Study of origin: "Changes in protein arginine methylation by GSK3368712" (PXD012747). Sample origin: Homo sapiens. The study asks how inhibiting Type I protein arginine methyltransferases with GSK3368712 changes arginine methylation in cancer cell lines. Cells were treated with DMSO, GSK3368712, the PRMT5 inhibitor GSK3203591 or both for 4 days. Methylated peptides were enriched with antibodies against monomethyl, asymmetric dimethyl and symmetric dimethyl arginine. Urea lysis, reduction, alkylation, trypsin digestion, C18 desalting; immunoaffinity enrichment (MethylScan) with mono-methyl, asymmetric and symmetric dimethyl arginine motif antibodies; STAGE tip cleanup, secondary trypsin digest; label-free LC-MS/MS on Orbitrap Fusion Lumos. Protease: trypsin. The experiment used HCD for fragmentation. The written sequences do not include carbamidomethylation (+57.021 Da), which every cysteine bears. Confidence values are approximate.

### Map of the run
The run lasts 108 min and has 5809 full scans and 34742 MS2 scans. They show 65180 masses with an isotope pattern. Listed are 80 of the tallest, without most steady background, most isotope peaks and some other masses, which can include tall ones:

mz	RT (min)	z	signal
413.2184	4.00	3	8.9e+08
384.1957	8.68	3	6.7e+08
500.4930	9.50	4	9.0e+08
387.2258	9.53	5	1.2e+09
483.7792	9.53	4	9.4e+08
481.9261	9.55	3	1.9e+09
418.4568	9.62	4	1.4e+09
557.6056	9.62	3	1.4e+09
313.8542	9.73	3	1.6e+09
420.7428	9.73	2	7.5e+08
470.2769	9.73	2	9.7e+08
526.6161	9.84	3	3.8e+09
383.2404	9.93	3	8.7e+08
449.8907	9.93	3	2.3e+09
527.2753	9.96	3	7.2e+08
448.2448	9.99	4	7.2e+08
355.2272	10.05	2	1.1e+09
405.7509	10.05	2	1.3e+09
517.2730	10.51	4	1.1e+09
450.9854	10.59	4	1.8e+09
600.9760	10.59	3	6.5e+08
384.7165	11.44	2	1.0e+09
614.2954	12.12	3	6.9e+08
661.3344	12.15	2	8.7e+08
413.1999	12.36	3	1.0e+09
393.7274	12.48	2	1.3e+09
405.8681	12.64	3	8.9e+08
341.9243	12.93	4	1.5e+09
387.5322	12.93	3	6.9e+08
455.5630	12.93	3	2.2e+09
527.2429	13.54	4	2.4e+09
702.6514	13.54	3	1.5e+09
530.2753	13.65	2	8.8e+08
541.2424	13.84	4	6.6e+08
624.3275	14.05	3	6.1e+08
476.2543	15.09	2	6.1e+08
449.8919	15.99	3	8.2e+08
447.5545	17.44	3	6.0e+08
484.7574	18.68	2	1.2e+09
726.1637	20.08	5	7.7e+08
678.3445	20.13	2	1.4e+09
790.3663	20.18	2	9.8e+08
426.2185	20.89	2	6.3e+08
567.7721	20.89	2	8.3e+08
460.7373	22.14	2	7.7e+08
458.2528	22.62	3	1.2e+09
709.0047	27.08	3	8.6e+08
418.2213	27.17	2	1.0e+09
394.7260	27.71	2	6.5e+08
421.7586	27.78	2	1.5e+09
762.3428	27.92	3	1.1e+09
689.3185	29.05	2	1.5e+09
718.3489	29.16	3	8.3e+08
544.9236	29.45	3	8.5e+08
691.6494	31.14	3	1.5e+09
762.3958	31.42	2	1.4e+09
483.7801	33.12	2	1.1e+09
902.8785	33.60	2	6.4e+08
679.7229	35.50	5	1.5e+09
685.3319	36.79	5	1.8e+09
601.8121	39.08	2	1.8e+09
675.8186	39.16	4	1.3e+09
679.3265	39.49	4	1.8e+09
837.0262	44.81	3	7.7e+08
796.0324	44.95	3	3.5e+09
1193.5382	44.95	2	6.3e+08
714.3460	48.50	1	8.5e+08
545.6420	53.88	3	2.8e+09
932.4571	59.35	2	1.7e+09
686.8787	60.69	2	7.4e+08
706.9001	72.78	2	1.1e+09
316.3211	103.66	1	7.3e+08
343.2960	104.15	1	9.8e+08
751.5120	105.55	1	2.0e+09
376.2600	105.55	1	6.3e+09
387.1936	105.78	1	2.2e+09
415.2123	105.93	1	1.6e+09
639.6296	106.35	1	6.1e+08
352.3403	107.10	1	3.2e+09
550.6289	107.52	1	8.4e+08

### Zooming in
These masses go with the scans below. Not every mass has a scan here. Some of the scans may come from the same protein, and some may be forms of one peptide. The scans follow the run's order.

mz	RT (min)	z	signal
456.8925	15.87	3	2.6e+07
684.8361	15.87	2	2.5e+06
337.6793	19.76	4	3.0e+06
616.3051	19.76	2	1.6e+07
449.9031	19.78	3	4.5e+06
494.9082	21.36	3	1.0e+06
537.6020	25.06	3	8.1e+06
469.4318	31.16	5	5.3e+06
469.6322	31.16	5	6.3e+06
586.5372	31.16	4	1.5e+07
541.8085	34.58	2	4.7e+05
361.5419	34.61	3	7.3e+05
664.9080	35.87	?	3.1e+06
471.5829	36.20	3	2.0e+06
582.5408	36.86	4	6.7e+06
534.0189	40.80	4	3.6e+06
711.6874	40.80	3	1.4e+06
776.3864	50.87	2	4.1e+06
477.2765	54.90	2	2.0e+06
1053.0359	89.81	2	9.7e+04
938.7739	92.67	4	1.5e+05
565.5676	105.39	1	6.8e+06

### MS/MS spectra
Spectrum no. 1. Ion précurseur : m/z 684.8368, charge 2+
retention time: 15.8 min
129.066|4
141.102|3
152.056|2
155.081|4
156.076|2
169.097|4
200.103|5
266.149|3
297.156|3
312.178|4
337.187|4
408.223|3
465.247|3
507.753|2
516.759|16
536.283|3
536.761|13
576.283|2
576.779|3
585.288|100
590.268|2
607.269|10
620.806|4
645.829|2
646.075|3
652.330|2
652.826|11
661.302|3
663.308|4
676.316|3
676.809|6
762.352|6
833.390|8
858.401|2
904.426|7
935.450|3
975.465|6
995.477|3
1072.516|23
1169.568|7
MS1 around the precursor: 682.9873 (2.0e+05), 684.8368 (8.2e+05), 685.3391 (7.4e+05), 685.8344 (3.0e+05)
Top hit: GAAPPAAATAYDRH (prob. 99%)
Protein: Paired box protein Pax-5 (PAX5, Q02548)
Peak identities:
129.066|4 (b2)
141.102|3 (int. AP-CO)
152.056|2 (none)
155.081|4 (none)
156.076|2 (y1)
169.097|4 (int. AP)
200.103|5 (b3)
266.149|3 (int. APP)
297.156|3 (b4)
312.178|4 (y2)
337.187|4 (int. AAPP)
408.223|3 (int. PPAAA)
465.247|3 (b6)
507.753|2 (none)
516.759|16 (none)
536.283|3 (b7)
536.761|13 (y10 2+)
576.283|2 (y11-H2O 2+)
576.779|3 (y11-NH3 2+)
585.288|100 (y11 2+)
590.268|2 (y4)
607.269|10 (none)
620.806|4 (y12 2+)
645.829|2 (none)
646.075|3 (none)
652.330|2 (none)
652.826|11 (none)
661.302|3 (y5)
663.308|4 (none)
676.316|3 (prec-NH3 2+)
676.809|6 (none)
762.352|6 (y6)
833.390|8 (y7)
858.401|2 (none)
904.426|7 (y8)
935.450|3 (none)
975.465|6 (y9)
995.477|3 (none)
1072.516|23 (y10)
1169.568|7 (y11)

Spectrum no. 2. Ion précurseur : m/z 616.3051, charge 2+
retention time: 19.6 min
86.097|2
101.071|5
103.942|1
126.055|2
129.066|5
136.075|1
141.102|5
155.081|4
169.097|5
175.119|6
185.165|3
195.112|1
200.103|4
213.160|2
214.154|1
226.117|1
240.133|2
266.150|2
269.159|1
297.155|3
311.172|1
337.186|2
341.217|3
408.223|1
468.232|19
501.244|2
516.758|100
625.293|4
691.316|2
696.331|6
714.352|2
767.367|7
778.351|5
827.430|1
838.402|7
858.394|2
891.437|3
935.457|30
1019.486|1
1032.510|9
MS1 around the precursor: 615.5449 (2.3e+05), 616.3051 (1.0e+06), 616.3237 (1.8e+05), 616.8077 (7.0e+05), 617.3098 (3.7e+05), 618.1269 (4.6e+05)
Compared with scan 1, this peptide measures about 137.06 Da lighter. Shared peaks include scan 1's b2, b3 and b4. Shifted by that mass: scan 1's y2 to 175.119 (y1 here), y6 to 625.293 (y5 here), y7 to 696.331 (y6 here), y8 to 767.367 (y7 here), y9 to 838.402 (y8 here).
Top hit: GAAPPAAATAYDR (prob. 99%)
Protein: Paired box protein Pax-5 (PAX5, Q02548)
Peak identities:
86.097|2 (none)
101.071|5 (a2)
103.942|1 (none)
126.055|2 (none)
129.066|5 (b2)
136.075|1 (immonium Y)
141.102|5 (int. AP-CO)
155.081|4 (none)
169.097|5 (int. AP)
175.119|6 (y1)
185.165|3 (none)
195.112|1 (int. PP)
200.103|4 (b3)
213.160|2 (none)
214.154|1 (none)
226.117|1 (none)
240.133|2 (int. AAP)
266.150|2 (int. APP)
269.159|1 (a4)
297.155|3 (b4)
311.172|1 (int. PAAA)
337.186|2 (int. AAPP)
341.217|3 (none)
408.223|1 (int. PPAAA)
468.232|19 (y9 2+)
501.244|2 (none)
516.758|100 (y10 2+)
625.293|4 (y5)
691.316|2 (none)
696.331|6 (y6)
714.352|2 (none)
767.367|7 (y7)
778.351|5 (none)
827.430|1 (none)
838.402|7 (y8)
858.394|2 (none)
891.437|3 (none)
935.457|30 (y9)
1019.486|1 (none)
1032.510|9 (y10)

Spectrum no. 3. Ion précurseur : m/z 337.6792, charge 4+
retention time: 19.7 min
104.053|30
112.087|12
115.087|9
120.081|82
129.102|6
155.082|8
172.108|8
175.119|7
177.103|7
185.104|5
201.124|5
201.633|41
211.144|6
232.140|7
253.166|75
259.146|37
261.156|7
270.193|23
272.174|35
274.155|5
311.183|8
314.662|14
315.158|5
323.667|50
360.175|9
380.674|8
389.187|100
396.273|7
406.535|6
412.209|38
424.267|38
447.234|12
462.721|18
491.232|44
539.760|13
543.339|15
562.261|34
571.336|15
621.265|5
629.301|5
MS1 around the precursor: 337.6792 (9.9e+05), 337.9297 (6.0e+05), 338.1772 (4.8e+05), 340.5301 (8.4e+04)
Top hit: LRPGFMEDR(+14.02)GR (prob. 98%)
Protein: DBIRD complex subunit ZNF326 (ZNF326, Q5BKZ1)
Peak identities:
104.053|30 (immonium M)
112.087|12 (immonium R-NH3)
115.087|9 (none)
120.081|82 (immonium F)
129.102|6 (none)
155.082|8 (int. PG)
172.108|8 (none)
175.119|7 (y1)
177.103|7 (none)
185.104|5 (none)
201.124|5 (none)
201.633|41 (y3 2+)
211.144|6 (none)
232.140|7 (y2)
253.166|75 (b2-NH3)
259.146|37 (y4 2+)
261.156|7 (none)
270.193|23 (b2)
272.174|35 (none)
274.155|5 (none)
311.183|8 (int. RPG)
314.662|14 (y5-H2O 2+)
315.158|5 (none)
323.667|50 (y5 2+)
360.175|9 (y9 3+)
380.674|8 (y6-NH3 2+)
389.187|100 (y6 2+)
396.273|7 (a4)
406.535|6 (none)
412.209|38 (y10 3+)
424.267|38 (b4)
447.234|12 (none)
462.721|18 (y7 2+)
491.232|44 (y8 2+)
539.760|13 (y9 2+)
543.339|15 (a5)
562.261|34 (none)
571.336|15 (b5)
621.265|5 (none)
629.301|5 (y5-NH3)

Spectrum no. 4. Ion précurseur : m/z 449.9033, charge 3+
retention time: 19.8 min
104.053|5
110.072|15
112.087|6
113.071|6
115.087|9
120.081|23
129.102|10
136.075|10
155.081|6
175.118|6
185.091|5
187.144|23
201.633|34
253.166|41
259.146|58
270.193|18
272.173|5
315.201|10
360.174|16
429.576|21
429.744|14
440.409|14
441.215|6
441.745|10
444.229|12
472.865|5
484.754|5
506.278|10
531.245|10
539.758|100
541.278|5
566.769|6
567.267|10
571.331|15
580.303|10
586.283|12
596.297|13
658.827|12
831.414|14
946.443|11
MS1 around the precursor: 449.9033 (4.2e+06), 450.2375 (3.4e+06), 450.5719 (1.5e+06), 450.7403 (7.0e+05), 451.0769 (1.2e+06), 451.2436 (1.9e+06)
The same neutral mass as scan 3, in a different charge state and at about the same time. The peaks in common include scan 3's b2, b5, y1, y3 2+, y4 2+, y9 2+ and y9 3+.
Top hit: LRPGFMEDR(+14.02)GR (prob. 98%)
Protein: DBIRD complex subunit ZNF326 (ZNF326, Q5BKZ1)
Peak identities:
104.053|5 (immonium M)
110.072|15 (none)
112.087|6 (immonium R-NH3)
113.071|6 (none)
115.087|9 (none)
120.081|23 (immonium F)
129.102|10 (none)
136.075|10 (none)
155.081|6 (int. PG)
175.118|6 (y1)
185.091|5 (none)
187.144|23 (none)
201.633|34 (y3 2+)
253.166|41 (b2-NH3)
259.146|58 (y4 2+)
270.193|18 (b2)
272.173|5 (none)
315.201|10 (none)
360.174|16 (y9 3+)
429.576|21 (none)
429.744|14 (none)
440.409|14 (none)
441.215|6 (none)
441.745|10 (none)
444.229|12 (prec-NH3 3+)
472.865|5 (none)
484.754|5 (none)
506.278|10 (none)
531.245|10 (y9-NH3 2+)
539.758|100 (y9 2+)
541.278|5 (none)
566.769|6 (none)
567.267|10 (none)
571.331|15 (b5)
580.303|10 (none)
586.283|12 (none)
596.297|13 (none)
658.827|12 (none)
831.414|14 (b7)
946.443|11 (b8)

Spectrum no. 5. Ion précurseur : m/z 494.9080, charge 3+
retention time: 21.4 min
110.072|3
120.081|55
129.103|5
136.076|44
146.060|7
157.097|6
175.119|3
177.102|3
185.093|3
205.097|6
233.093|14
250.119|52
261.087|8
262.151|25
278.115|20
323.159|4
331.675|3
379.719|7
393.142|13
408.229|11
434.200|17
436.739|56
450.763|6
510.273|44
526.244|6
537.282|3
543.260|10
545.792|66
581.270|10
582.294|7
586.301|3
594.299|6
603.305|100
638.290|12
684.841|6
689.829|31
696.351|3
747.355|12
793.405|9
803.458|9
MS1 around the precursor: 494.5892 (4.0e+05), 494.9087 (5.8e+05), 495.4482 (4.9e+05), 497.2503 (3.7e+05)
Top hit: NYDAFGGPSTGR(+28.03)GR (prob. 80%)
Protein: DBIRD complex subunit ZNF326 (ZNF326, Q5BKZ1), if the peptide is right
Peak identities:
110.072|3 (none)
120.081|55 (immonium F)
129.103|5 (none)
136.076|44 (immonium Y)
146.060|7 (none)
157.097|6 (int. PS-CO)
175.119|3 (y1)
177.102|3 (int. FG-CO)
185.093|3 (int. PS)
205.097|6 (int. FG)
233.093|14 (none)
250.119|52 (a2)
261.087|8 (b2-NH3)
262.151|25 (none)
278.115|20 (b2)
323.159|4 (none)
331.675|3 (none)
379.719|7 (y7 2+)
393.142|13 (b3)
408.229|11 (y8 2+)
434.200|17 (none)
436.739|56 (y9 2+)
450.763|6 (none)
510.273|44 (y10 2+)
526.244|6 (none)
537.282|3 (y11-NH3 2+)
543.260|10 (none)
545.792|66 (y11 2+)
581.270|10 (none)
582.294|7 (none)
586.301|3 (none)
594.299|6 (y12-H2O 2+)
603.305|100 (y12 2+)
638.290|12 (none)
684.841|6 (y13 2+)
689.829|31 (none)
696.351|3 (none)
747.355|12 (none)
793.405|9 (none)
803.458|9 (none)

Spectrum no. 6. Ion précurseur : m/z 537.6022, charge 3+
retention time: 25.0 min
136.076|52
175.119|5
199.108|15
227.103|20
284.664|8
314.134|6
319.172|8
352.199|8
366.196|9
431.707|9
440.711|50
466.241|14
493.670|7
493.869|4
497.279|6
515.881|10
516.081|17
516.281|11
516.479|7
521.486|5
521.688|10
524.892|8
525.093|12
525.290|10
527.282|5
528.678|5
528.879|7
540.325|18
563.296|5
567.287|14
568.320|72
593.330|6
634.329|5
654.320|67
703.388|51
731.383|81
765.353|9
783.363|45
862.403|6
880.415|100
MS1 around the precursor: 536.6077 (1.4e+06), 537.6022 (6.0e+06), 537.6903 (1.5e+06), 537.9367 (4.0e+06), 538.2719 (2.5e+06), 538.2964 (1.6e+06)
Top hit: GR(+28.03)GTPAYPESTFGSR (prob. 80%)
Protein: DBIRD complex subunit ZNF326 (ZNF326, Q5BKZ1), if the peptide is right
Peak identities:
136.076|52 (immonium Y)
175.119|5 (y1)
199.108|15 (int. TP)
227.103|20 (int. PE)
284.664|8 (b6 2+)
314.134|6 (int. PES)
319.172|8 (y3)
352.199|8 (none)
366.196|9 (b7 2+)
431.707|9 (y8-H2O 2+)
440.711|50 (y8 2+)
466.241|14 (y4)
493.670|7 (none)
493.869|4 (none)
497.279|6 (b5)
515.881|10 (none)
516.081|17 (none)
516.281|11 (none)
516.479|7 (none)
521.486|5 (none)
521.688|10 (none)
524.892|8 (none)
525.093|12 (none)
525.290|10 (none)
527.282|5 (none)
528.678|5 (none)
528.879|7 (none)
540.325|18 (a6)
563.296|5 (none)
567.287|14 (y5)
568.320|72 (b6)
593.330|6 (none)
634.329|5 (none)
654.320|67 (y6)
703.388|51 (a7)
731.383|81 (b7)
765.353|9 (y7-H2O)
783.363|45 (y7)
862.403|6 (y8-H2O)
880.415|100 (y8)

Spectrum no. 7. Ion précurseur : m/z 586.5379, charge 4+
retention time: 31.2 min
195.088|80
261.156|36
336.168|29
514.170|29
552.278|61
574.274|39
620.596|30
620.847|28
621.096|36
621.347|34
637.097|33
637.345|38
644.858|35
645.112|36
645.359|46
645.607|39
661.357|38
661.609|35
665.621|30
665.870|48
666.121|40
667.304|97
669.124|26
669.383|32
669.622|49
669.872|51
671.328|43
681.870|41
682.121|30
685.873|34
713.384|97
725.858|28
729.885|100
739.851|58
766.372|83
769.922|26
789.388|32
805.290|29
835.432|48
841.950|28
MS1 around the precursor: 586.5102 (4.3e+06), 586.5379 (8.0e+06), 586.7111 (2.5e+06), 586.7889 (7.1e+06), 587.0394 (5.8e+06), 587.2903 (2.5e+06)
Top hit: GHM(+15.99)GDFGSIHRPGIVVDYQNK (prob. 99%)
Protein: DBIRD complex subunit ZNF326 (ZNF326, Q5BKZ1)
Peak identities:
195.088|80 (b2)
261.156|36 (y2)
336.168|29 (none)
514.170|29 (b5)
552.278|61 (y4)
574.274|39 (none)
620.596|30 (none)
620.847|28 (none)
621.096|36 (none)
621.347|34 (none)
637.097|33 (none)
637.345|38 (none)
644.858|35 (y11 2+)
645.112|36 (none)
645.359|46 (y11 2+ iso1)
645.607|39 (none)
661.357|38 (none)
661.609|35 (none)
665.621|30 (none)
665.870|48 (none)
666.121|40 (none)
667.304|97 (y5)
669.124|26 (none)
669.383|32 (none)
669.622|49 (none)
669.872|51 (none)
671.328|43 (none)
681.870|41 (none)
682.121|30 (none)
685.873|34 (none)
713.384|97 (y12 2+)
725.858|28 (none)
729.885|100 (none)
739.851|58 (b14 2+)
766.372|83 (y6)
769.922|26 (y13 2+)
789.388|32 (b15 2+)
805.290|29 (b8)
835.432|48 (none)
841.950|28 (y15 2+)

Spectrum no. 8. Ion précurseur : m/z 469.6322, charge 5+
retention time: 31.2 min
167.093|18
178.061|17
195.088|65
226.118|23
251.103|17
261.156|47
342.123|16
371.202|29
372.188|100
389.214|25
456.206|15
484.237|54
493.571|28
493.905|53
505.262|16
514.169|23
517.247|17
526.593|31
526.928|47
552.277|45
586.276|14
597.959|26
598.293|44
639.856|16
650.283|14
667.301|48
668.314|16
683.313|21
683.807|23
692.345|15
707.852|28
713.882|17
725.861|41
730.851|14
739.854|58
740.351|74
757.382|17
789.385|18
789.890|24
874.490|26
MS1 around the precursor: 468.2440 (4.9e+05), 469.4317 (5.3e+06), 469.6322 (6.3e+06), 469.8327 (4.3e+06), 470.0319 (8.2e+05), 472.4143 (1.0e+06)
Top hit: GHM(+15.99)GDFGSIHRPGIVVDYQNK via the M+1 peak (prob. 98%)
Protein: DBIRD complex subunit ZNF326 (ZNF326, Q5BKZ1)
Peak identities:
167.093|18 (a2)
178.061|17 (none)
195.088|65 (b2)
226.118|23 (none)
251.103|17 (none)
261.156|47 (y2)
342.123|16 (b3)
371.202|29 (y3-H2O)
372.188|100 (y3-NH3)
389.214|25 (y3)
456.206|15 (none)
484.237|54 (none)
493.571|28 (b14 3+)
493.905|53 (b14 3+ iso1)
505.262|16 (none)
514.169|23 (b5)
517.247|17 (none)
526.593|31 (b15 3+)
526.928|47 (b15 3+ iso1)
552.277|45 (y4)
586.276|14 (none)
597.959|26 (b17 3+)
598.293|44 (b17 3+ iso1)
639.856|16 (none)
650.283|14 (y5-NH3)
667.301|48 (y5)
668.314|16 (none)
683.313|21 (b13 2+)
683.807|23 (none)
692.345|15 (none)
707.852|28 (none)
713.882|17 (none)
725.861|41 (none)
730.851|14 (b14-H2O 2+)
739.854|58 (b14 2+)
740.351|74 (b14 2+ iso1)
757.382|17 (none)
789.385|18 (b15 2+)
789.890|24 (b15 2+ iso1)
874.490|26 (none)

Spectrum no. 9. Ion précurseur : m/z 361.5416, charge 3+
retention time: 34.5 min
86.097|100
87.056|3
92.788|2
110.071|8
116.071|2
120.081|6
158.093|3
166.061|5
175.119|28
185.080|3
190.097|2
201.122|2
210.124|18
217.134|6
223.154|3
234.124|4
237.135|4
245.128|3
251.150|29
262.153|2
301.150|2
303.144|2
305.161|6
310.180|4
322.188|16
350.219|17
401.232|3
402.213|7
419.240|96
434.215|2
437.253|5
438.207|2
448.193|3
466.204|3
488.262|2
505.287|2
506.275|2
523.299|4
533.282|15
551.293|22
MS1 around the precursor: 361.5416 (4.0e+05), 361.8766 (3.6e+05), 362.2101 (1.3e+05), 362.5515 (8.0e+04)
Top hit: LHVSNIPFR (prob. 99%)
Protein: RNA binding protein fox-1 homolog 2 (RBFOX2, O43251) (or a close relative)
Peak identities:
86.097|100 (immonium L/I)
87.056|3 (immonium N)
92.788|2 (none)
110.071|8 (immonium H)
116.071|2 (none)
120.081|6 (immonium F)
158.093|3 (y1-NH3)
166.061|5 (none)
175.119|28 (y1)
185.080|3 (none)
190.097|2 (none)
201.122|2 (none)
210.124|18 (y3 2+)
217.134|6 (int. PF-CO)
223.154|3 (a2)
234.124|4 (none)
237.135|4 (int. HV)
245.128|3 (int. PF)
251.150|29 (b2)
262.153|2 (none)
301.150|2 (int. VSN)
303.144|2 (none)
305.161|6 (y2-NH3)
310.180|4 (none)
322.188|16 (y2)
350.219|17 (b3)
401.232|3 (y3-H2O)
402.213|7 (y3-NH3)
419.240|96 (y3)
434.215|2 (none)
437.253|5 (b4)
438.207|2 (int. HVSN)
448.193|3 (none)
466.204|3 (none)
488.262|2 (none)
505.287|2 (none)
506.275|2 (none)
523.299|4 (a5)
533.282|15 (b5-H2O)
551.293|22 (b5)

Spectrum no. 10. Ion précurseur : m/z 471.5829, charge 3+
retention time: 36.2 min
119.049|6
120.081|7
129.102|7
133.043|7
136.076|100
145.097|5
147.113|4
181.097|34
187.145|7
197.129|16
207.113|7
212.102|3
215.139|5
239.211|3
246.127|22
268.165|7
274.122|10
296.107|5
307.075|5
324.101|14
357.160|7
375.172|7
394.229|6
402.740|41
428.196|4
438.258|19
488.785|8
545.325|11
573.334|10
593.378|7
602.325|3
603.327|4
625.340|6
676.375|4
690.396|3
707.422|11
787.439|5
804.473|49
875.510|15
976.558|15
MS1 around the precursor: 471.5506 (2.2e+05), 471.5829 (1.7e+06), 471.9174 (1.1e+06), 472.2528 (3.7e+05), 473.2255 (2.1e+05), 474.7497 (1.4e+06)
Top hit: YCLTAPNYR(+14.02)LK (prob. 99%)
Protein: Transcription initiation factor TFIID subunit 9B (TAF9B, Q9HBM6) (or a close relative)
Peak identities:
119.049|6 (none)
120.081|7 (none)
129.102|7 (y1-H2O)
133.043|7 (immonium C(cam))
136.076|100 (immonium Y)
145.097|5 (none)
147.113|4 (y1)
181.097|34 (none)
187.145|7 (int. LT-CO)
197.129|16 (int. LT-H2O)
207.113|7 (none)
212.102|3 (int. PN)
215.139|5 (int. LT)
239.211|3 (none)
246.127|22 (int. CL-CO)
268.165|7 (none)
274.122|10 (int. CL)
296.107|5 (a2)
307.075|5 (none)
324.101|14 (b2)
357.160|7 (int. CLT-H2O)
375.172|7 (int. CLT)
394.229|6 (y6-NH3 2+)
402.740|41 (y6 2+)
428.196|4 (none)
438.258|19 (y7 2+)
488.785|8 (y8 2+)
545.325|11 (y9 2+)
573.334|10 (none)
593.378|7 (y4)
602.325|3 (none)
603.327|4 (none)
625.340|6 (y10 2+)
676.375|4 (none)
690.396|3 (y5-NH3)
707.422|11 (y5)
787.439|5 (none)
804.473|49 (y6)
875.510|15 (y7)
976.558|15 (y8)

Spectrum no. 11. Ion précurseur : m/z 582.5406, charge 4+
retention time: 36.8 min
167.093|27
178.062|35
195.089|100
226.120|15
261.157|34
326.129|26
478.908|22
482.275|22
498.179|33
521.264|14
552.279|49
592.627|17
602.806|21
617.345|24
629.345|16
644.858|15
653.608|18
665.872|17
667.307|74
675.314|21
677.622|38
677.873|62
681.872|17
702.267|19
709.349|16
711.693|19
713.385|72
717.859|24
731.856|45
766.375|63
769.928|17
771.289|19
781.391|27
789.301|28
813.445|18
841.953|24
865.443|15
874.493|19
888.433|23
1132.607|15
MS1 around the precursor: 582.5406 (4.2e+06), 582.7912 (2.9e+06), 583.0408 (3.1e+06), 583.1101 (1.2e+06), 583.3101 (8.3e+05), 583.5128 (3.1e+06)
Compared with scan 7, the neutral mass is about 15.99 Da lighter. Recurring here: scan 7's y2, y4, y5, y6, y11 2+, y12 2+, y13 2+ and y15 2+. Moved by the same mass, divided by the ion's charge: that scan's b5 to 498.179, b8 to 789.301, b14 2+ to 731.856, b15 2+ to 781.391.
Top hit: GHMGDFGSIHRPGIVVDYQNK (prob. 99%)
Protein: DBIRD complex subunit ZNF326 (ZNF326, Q5BKZ1)
Peak identities:
167.093|27 (a2)
178.062|35 (none)
195.089|100 (b2)
226.120|15 (none)
261.157|34 (y2)
326.129|26 (b3)
478.908|22 (none)
482.275|22 (none)
498.179|33 (b5)
521.264|14 (b15 3+)
552.279|49 (y4)
592.627|17 (b17 3+)
602.806|21 (none)
617.345|24 (none)
629.345|16 (none)
644.858|15 (y11 2+)
653.608|18 (none)
665.872|17 (none)
667.307|74 (y5)
675.314|21 (b13 2+)
677.622|38 (none)
677.873|62 (none)
681.872|17 (none)
702.267|19 (b7)
709.349|16 (none)
711.693|19 (y19 3+)
713.385|72 (y12 2+)
717.859|24 (none)
731.856|45 (b14 2+)
766.375|63 (y6)
769.928|17 (y13 2+)
771.289|19 (b8-H2O)
781.391|27 (b15 2+)
789.301|28 (b8)
813.445|18 (y14 2+)
841.953|24 (y15 2+)
865.443|15 (y7)
874.493|19 (none)
888.433|23 (b17 2+)
1132.607|15 (y10)

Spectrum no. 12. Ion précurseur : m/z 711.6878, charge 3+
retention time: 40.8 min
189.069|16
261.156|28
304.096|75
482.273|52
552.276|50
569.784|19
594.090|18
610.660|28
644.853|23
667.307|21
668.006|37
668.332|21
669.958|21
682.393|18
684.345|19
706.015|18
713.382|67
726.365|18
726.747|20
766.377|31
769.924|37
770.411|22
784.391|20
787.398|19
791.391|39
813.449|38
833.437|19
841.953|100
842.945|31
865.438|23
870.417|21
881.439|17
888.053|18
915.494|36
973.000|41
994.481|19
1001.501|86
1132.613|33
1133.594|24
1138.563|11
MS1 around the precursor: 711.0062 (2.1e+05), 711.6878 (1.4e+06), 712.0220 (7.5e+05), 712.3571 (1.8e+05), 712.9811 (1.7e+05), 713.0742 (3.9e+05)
Relative to scan 11, this peptide measures about 194.09 Da lighter. Recurring here: that scan's y6, y7, y10, y11 2+, y12 2+, y13 2+, y14 2+ and y15 2+. Moved by the same mass, divided by the ion's charge: that scan's b5 to 304.096 (b3 here), b15 2+ to 684.345 (b13 2+ here), b17 2+ to 791.391 (b15 2+ here).
Top hit: MGDFGSIHRPGIVVDYQNK (prob. 99%)
Protein: DBIRD complex subunit ZNF326 (ZNF326, Q5BKZ1)
Peak identities:
189.069|16 (b2)
261.156|28 (y2)
304.096|75 (b3)
482.273|52 (none)
552.276|50 (y4)
569.784|19 (none)
594.090|18 (none)
610.660|28 (y16 3+)
644.853|23 (y11 2+)
667.307|21 (y5)
668.006|37 (y18 3+)
668.332|21 (none)
669.958|21 (none)
682.393|18 (none)
684.345|19 (b13 2+)
706.015|18 (prec-NH3 3+)
713.382|67 (y12 2+)
726.365|18 (none)
726.747|20 (none)
766.377|31 (y6)
769.924|37 (y13 2+)
770.411|22 (none)
784.391|20 (none)
787.398|19 (none)
791.391|39 (b15 2+)
813.449|38 (y14 2+)
833.437|19 (y15-NH3 2+)
841.953|100 (y15 2+)
842.945|31 (none)
865.438|23 (y7)
870.417|21 (none)
881.439|17 (none)
888.053|18 (none)
915.494|36 (y16 2+)
973.000|41 (y17 2+)
994.481|19 (none)
1001.501|86 (y18 2+)
1132.613|33 (y10)
1133.594|24 (none)
1138.563|11 (none)

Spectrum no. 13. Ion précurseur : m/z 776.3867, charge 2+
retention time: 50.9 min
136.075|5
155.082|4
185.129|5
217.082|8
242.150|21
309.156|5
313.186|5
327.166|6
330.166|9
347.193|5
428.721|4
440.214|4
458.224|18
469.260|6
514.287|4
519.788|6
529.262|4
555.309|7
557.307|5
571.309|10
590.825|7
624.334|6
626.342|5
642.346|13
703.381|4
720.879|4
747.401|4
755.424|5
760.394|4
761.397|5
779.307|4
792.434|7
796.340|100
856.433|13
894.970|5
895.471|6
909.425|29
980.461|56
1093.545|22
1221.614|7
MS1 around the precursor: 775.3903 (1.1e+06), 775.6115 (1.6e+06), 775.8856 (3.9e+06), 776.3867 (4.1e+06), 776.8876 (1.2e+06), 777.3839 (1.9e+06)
Top hit: unknown
Several fragments fit a peptide of similar m/z: TDIQIALPSGCYGR, charge 2, m/z 775.88; its peaks: b2 = 217.082, b3 = 330.166, b4 = 458.224, b5 = 571.309, b6 = 642.346, y7 = 796.340, y8 = 909.425, y9 = 980.461, y10 = 1093.545

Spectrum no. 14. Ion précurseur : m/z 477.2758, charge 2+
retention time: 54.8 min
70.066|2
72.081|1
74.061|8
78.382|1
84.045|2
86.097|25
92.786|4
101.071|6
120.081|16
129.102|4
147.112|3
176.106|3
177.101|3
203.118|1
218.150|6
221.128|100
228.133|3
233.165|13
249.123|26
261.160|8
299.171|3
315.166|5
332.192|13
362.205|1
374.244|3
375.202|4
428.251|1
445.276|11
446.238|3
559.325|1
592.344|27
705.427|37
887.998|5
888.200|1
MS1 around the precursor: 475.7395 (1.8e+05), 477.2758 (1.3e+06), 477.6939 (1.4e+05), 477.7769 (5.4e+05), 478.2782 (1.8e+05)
Top hit: TFIFLNAK (prob. 99%)
Protein: Nibrin (NBN, O60934)
Peak identities:
70.066|2 (none)
72.081|1 (none)
74.061|8 (a1)
78.382|1 (none)
84.045|2 (none)
86.097|25 (immonium L/I)
92.786|4 (none)
101.071|6 (none)
120.081|16 (immonium F)
129.102|4 (y1-H2O)
147.112|3 (y1)
176.106|3 (none)
177.101|3 (none)
203.118|1 (none)
218.150|6 (y2)
221.128|100 (a2)
228.133|3 (int. LN)
233.165|13 (int. FI-CO)
249.123|26 (b2)
261.160|8 (int. FI)
299.171|3 (int. LNA)
315.166|5 (y3-NH3)
332.192|13 (y3)
362.205|1 (b3)
374.244|3 (int. IFL)
375.202|4 (int. FLN)
428.251|1 (y4-NH3)
445.276|11 (y4)
446.238|3 (int. FLNA)
559.325|1 (none)
592.344|27 (y5)
705.427|37 (y6)
887.998|5 (none)
888.200|1 (none)

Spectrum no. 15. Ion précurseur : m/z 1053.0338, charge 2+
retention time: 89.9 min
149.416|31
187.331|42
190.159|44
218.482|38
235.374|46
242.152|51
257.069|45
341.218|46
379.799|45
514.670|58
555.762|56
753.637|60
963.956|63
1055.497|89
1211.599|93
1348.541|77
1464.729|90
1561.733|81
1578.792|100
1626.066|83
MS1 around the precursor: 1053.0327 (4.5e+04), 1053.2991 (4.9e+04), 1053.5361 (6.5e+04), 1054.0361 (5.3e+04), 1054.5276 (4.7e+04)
Top hit: QIVWNGPVGVFEWEAFAR (prob. 90%)
Protein: Phosphoglycerate kinase 1 (PGK1, P00558)
Peak identities:
149.416|31 (none)
187.331|42 (none)
190.159|44 (none)
218.482|38 (none)
235.374|46 (none)
242.152|51 (b2)
257.069|45 (none)
341.218|46 (b3)
379.799|45 (none)
514.670|58 (none)
555.762|56 (none)
753.637|60 (none)
963.956|63 (none)
1055.497|89 (y8)
1211.599|93 (y10)
1348.541|77 (none)
1464.729|90 (y13)
1561.733|81 (y14-NH3)
1578.792|100 (y14)
1626.066|83 (none)

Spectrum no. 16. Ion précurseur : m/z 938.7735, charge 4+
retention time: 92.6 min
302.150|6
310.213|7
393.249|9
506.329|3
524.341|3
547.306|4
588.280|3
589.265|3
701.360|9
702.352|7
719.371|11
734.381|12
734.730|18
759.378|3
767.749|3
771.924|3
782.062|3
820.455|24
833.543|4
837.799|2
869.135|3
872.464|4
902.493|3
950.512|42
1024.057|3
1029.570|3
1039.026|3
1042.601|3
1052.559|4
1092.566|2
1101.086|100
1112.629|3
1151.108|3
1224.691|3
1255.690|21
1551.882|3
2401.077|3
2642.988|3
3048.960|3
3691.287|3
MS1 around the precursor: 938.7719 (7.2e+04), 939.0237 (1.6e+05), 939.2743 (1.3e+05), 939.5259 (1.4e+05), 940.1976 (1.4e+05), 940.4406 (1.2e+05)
Top hit: GGINTYIPLISLPLVPGFPYPTAATTAAAFR(+28.03)GAHLR (prob. 30%); alternatively GGINTYIPLISLPLVPGFPYPTAATTAAAFRGAHLR(+28.03) (prob. 5%)
Protein: RNA binding protein fox-1 homolog 2 (RBFOX2, O43251), if the peptide is right
Peak identities (best match):
302.150|6 (int. PGF)
310.213|7 (int. PLV)
393.249|9 (none)
506.329|3 (none)
524.341|3 (int. PLISL)
547.306|4 (y16 3+)
588.280|3 (b6-H2O)
589.265|3 (b6-NH3)
701.360|9 (b7-H2O)
702.352|7 (b7-NH3)
719.371|11 (b7)
734.381|12 (none)
734.730|18 (none)
759.378|3 (none)
767.749|3 (none)
771.924|3 (y15 2+)
782.062|3 (none)
820.455|24 (y16 2+)
833.543|4 (none)
837.799|2 (none)
869.135|3 (none)
872.464|4 (none)
902.493|3 (none)
950.512|42 (y18 2+)
1024.057|3 (y19 2+)
1029.570|3 (none)
1039.026|3 (none)
1042.601|3 (b10)
1052.559|4 (y20 2+)
1092.566|2 (y21-NH3 2+)
1101.086|100 (y21 2+)
1112.629|3 (none)
1151.108|3 (none)
1224.691|3 (b12-H2O)
1255.690|21 (y24 2+)
1551.882|3 (none)
2401.077|3 (none)
2642.988|3 (none)
3048.960|3 (none)
3691.287|3 (none)

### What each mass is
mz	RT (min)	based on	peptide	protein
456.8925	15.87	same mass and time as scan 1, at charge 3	GAAPPAAATAYDRH	PAX5
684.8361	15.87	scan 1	GAAPPAAATAYDRH	PAX5
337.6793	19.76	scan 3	LRPGFMEDR(+14.02)GR	ZNF326
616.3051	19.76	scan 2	GAAPPAAATAYDR	PAX5
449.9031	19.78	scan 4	LRPGFMEDR(+14.02)GR	ZNF326
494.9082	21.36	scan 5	NYDAFGGPSTGR(+28.03)GR (uncertain)	ZNF326, if the peptide is right
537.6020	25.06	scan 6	GR(+28.03)GTPAYPESTFGSR (uncertain)	ZNF326, if the peptide is right
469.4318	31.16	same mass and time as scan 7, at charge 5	GHM(+15.99)GDFGSIHRPGIVVDYQNK	ZNF326
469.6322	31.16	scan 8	GHM(+15.99)GDFGSIHRPGIVVDYQNK via the M+1 peak	ZNF326
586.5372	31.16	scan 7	GHM(+15.99)GDFGSIHRPGIVVDYQNK	ZNF326
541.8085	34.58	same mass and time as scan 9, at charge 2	LHVSNIPFR	RBFOX2 (or a close relative)
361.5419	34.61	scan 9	LHVSNIPFR	RBFOX2 (or a close relative)
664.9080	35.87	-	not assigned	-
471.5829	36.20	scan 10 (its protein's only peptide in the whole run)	YCLTAPNYR(+14.02)LK	TAF9B (or a close relative) (rests on one peptide)
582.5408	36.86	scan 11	GHMGDFGSIHRPGIVVDYQNK	ZNF326
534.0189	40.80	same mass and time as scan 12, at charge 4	MGDFGSIHRPGIVVDYQNK	ZNF326
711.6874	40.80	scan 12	MGDFGSIHRPGIVVDYQNK	ZNF326
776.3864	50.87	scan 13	not assigned	-
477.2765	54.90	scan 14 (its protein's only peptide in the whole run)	TFIFLNAK	NBN (rests on one peptide)
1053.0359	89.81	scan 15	QIVWNGPVGVFEWEAFAR	PGK1
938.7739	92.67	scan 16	GGINTYIPLISLPLVPGFPYPTAATTAAAFR(+28.03)GAHLR (only a guess)	RBFOX2, if the peptide is right
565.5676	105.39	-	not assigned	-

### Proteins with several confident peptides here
- Scans 1 and 2: 2 peptides of Paired box protein Pax-5 (PAX5, Q02548). These scans cover residues 378-391 of its 391 residues.
- Scans 3, 4, 7, 8, 11 and 12: 3 peptides of DBIRD complex subunit ZNF326 (ZNF326, Q5BKZ1). These scans cover residues 141-151 and 205-225 of its 582 residues. Scans 5 and 6 may belong here too.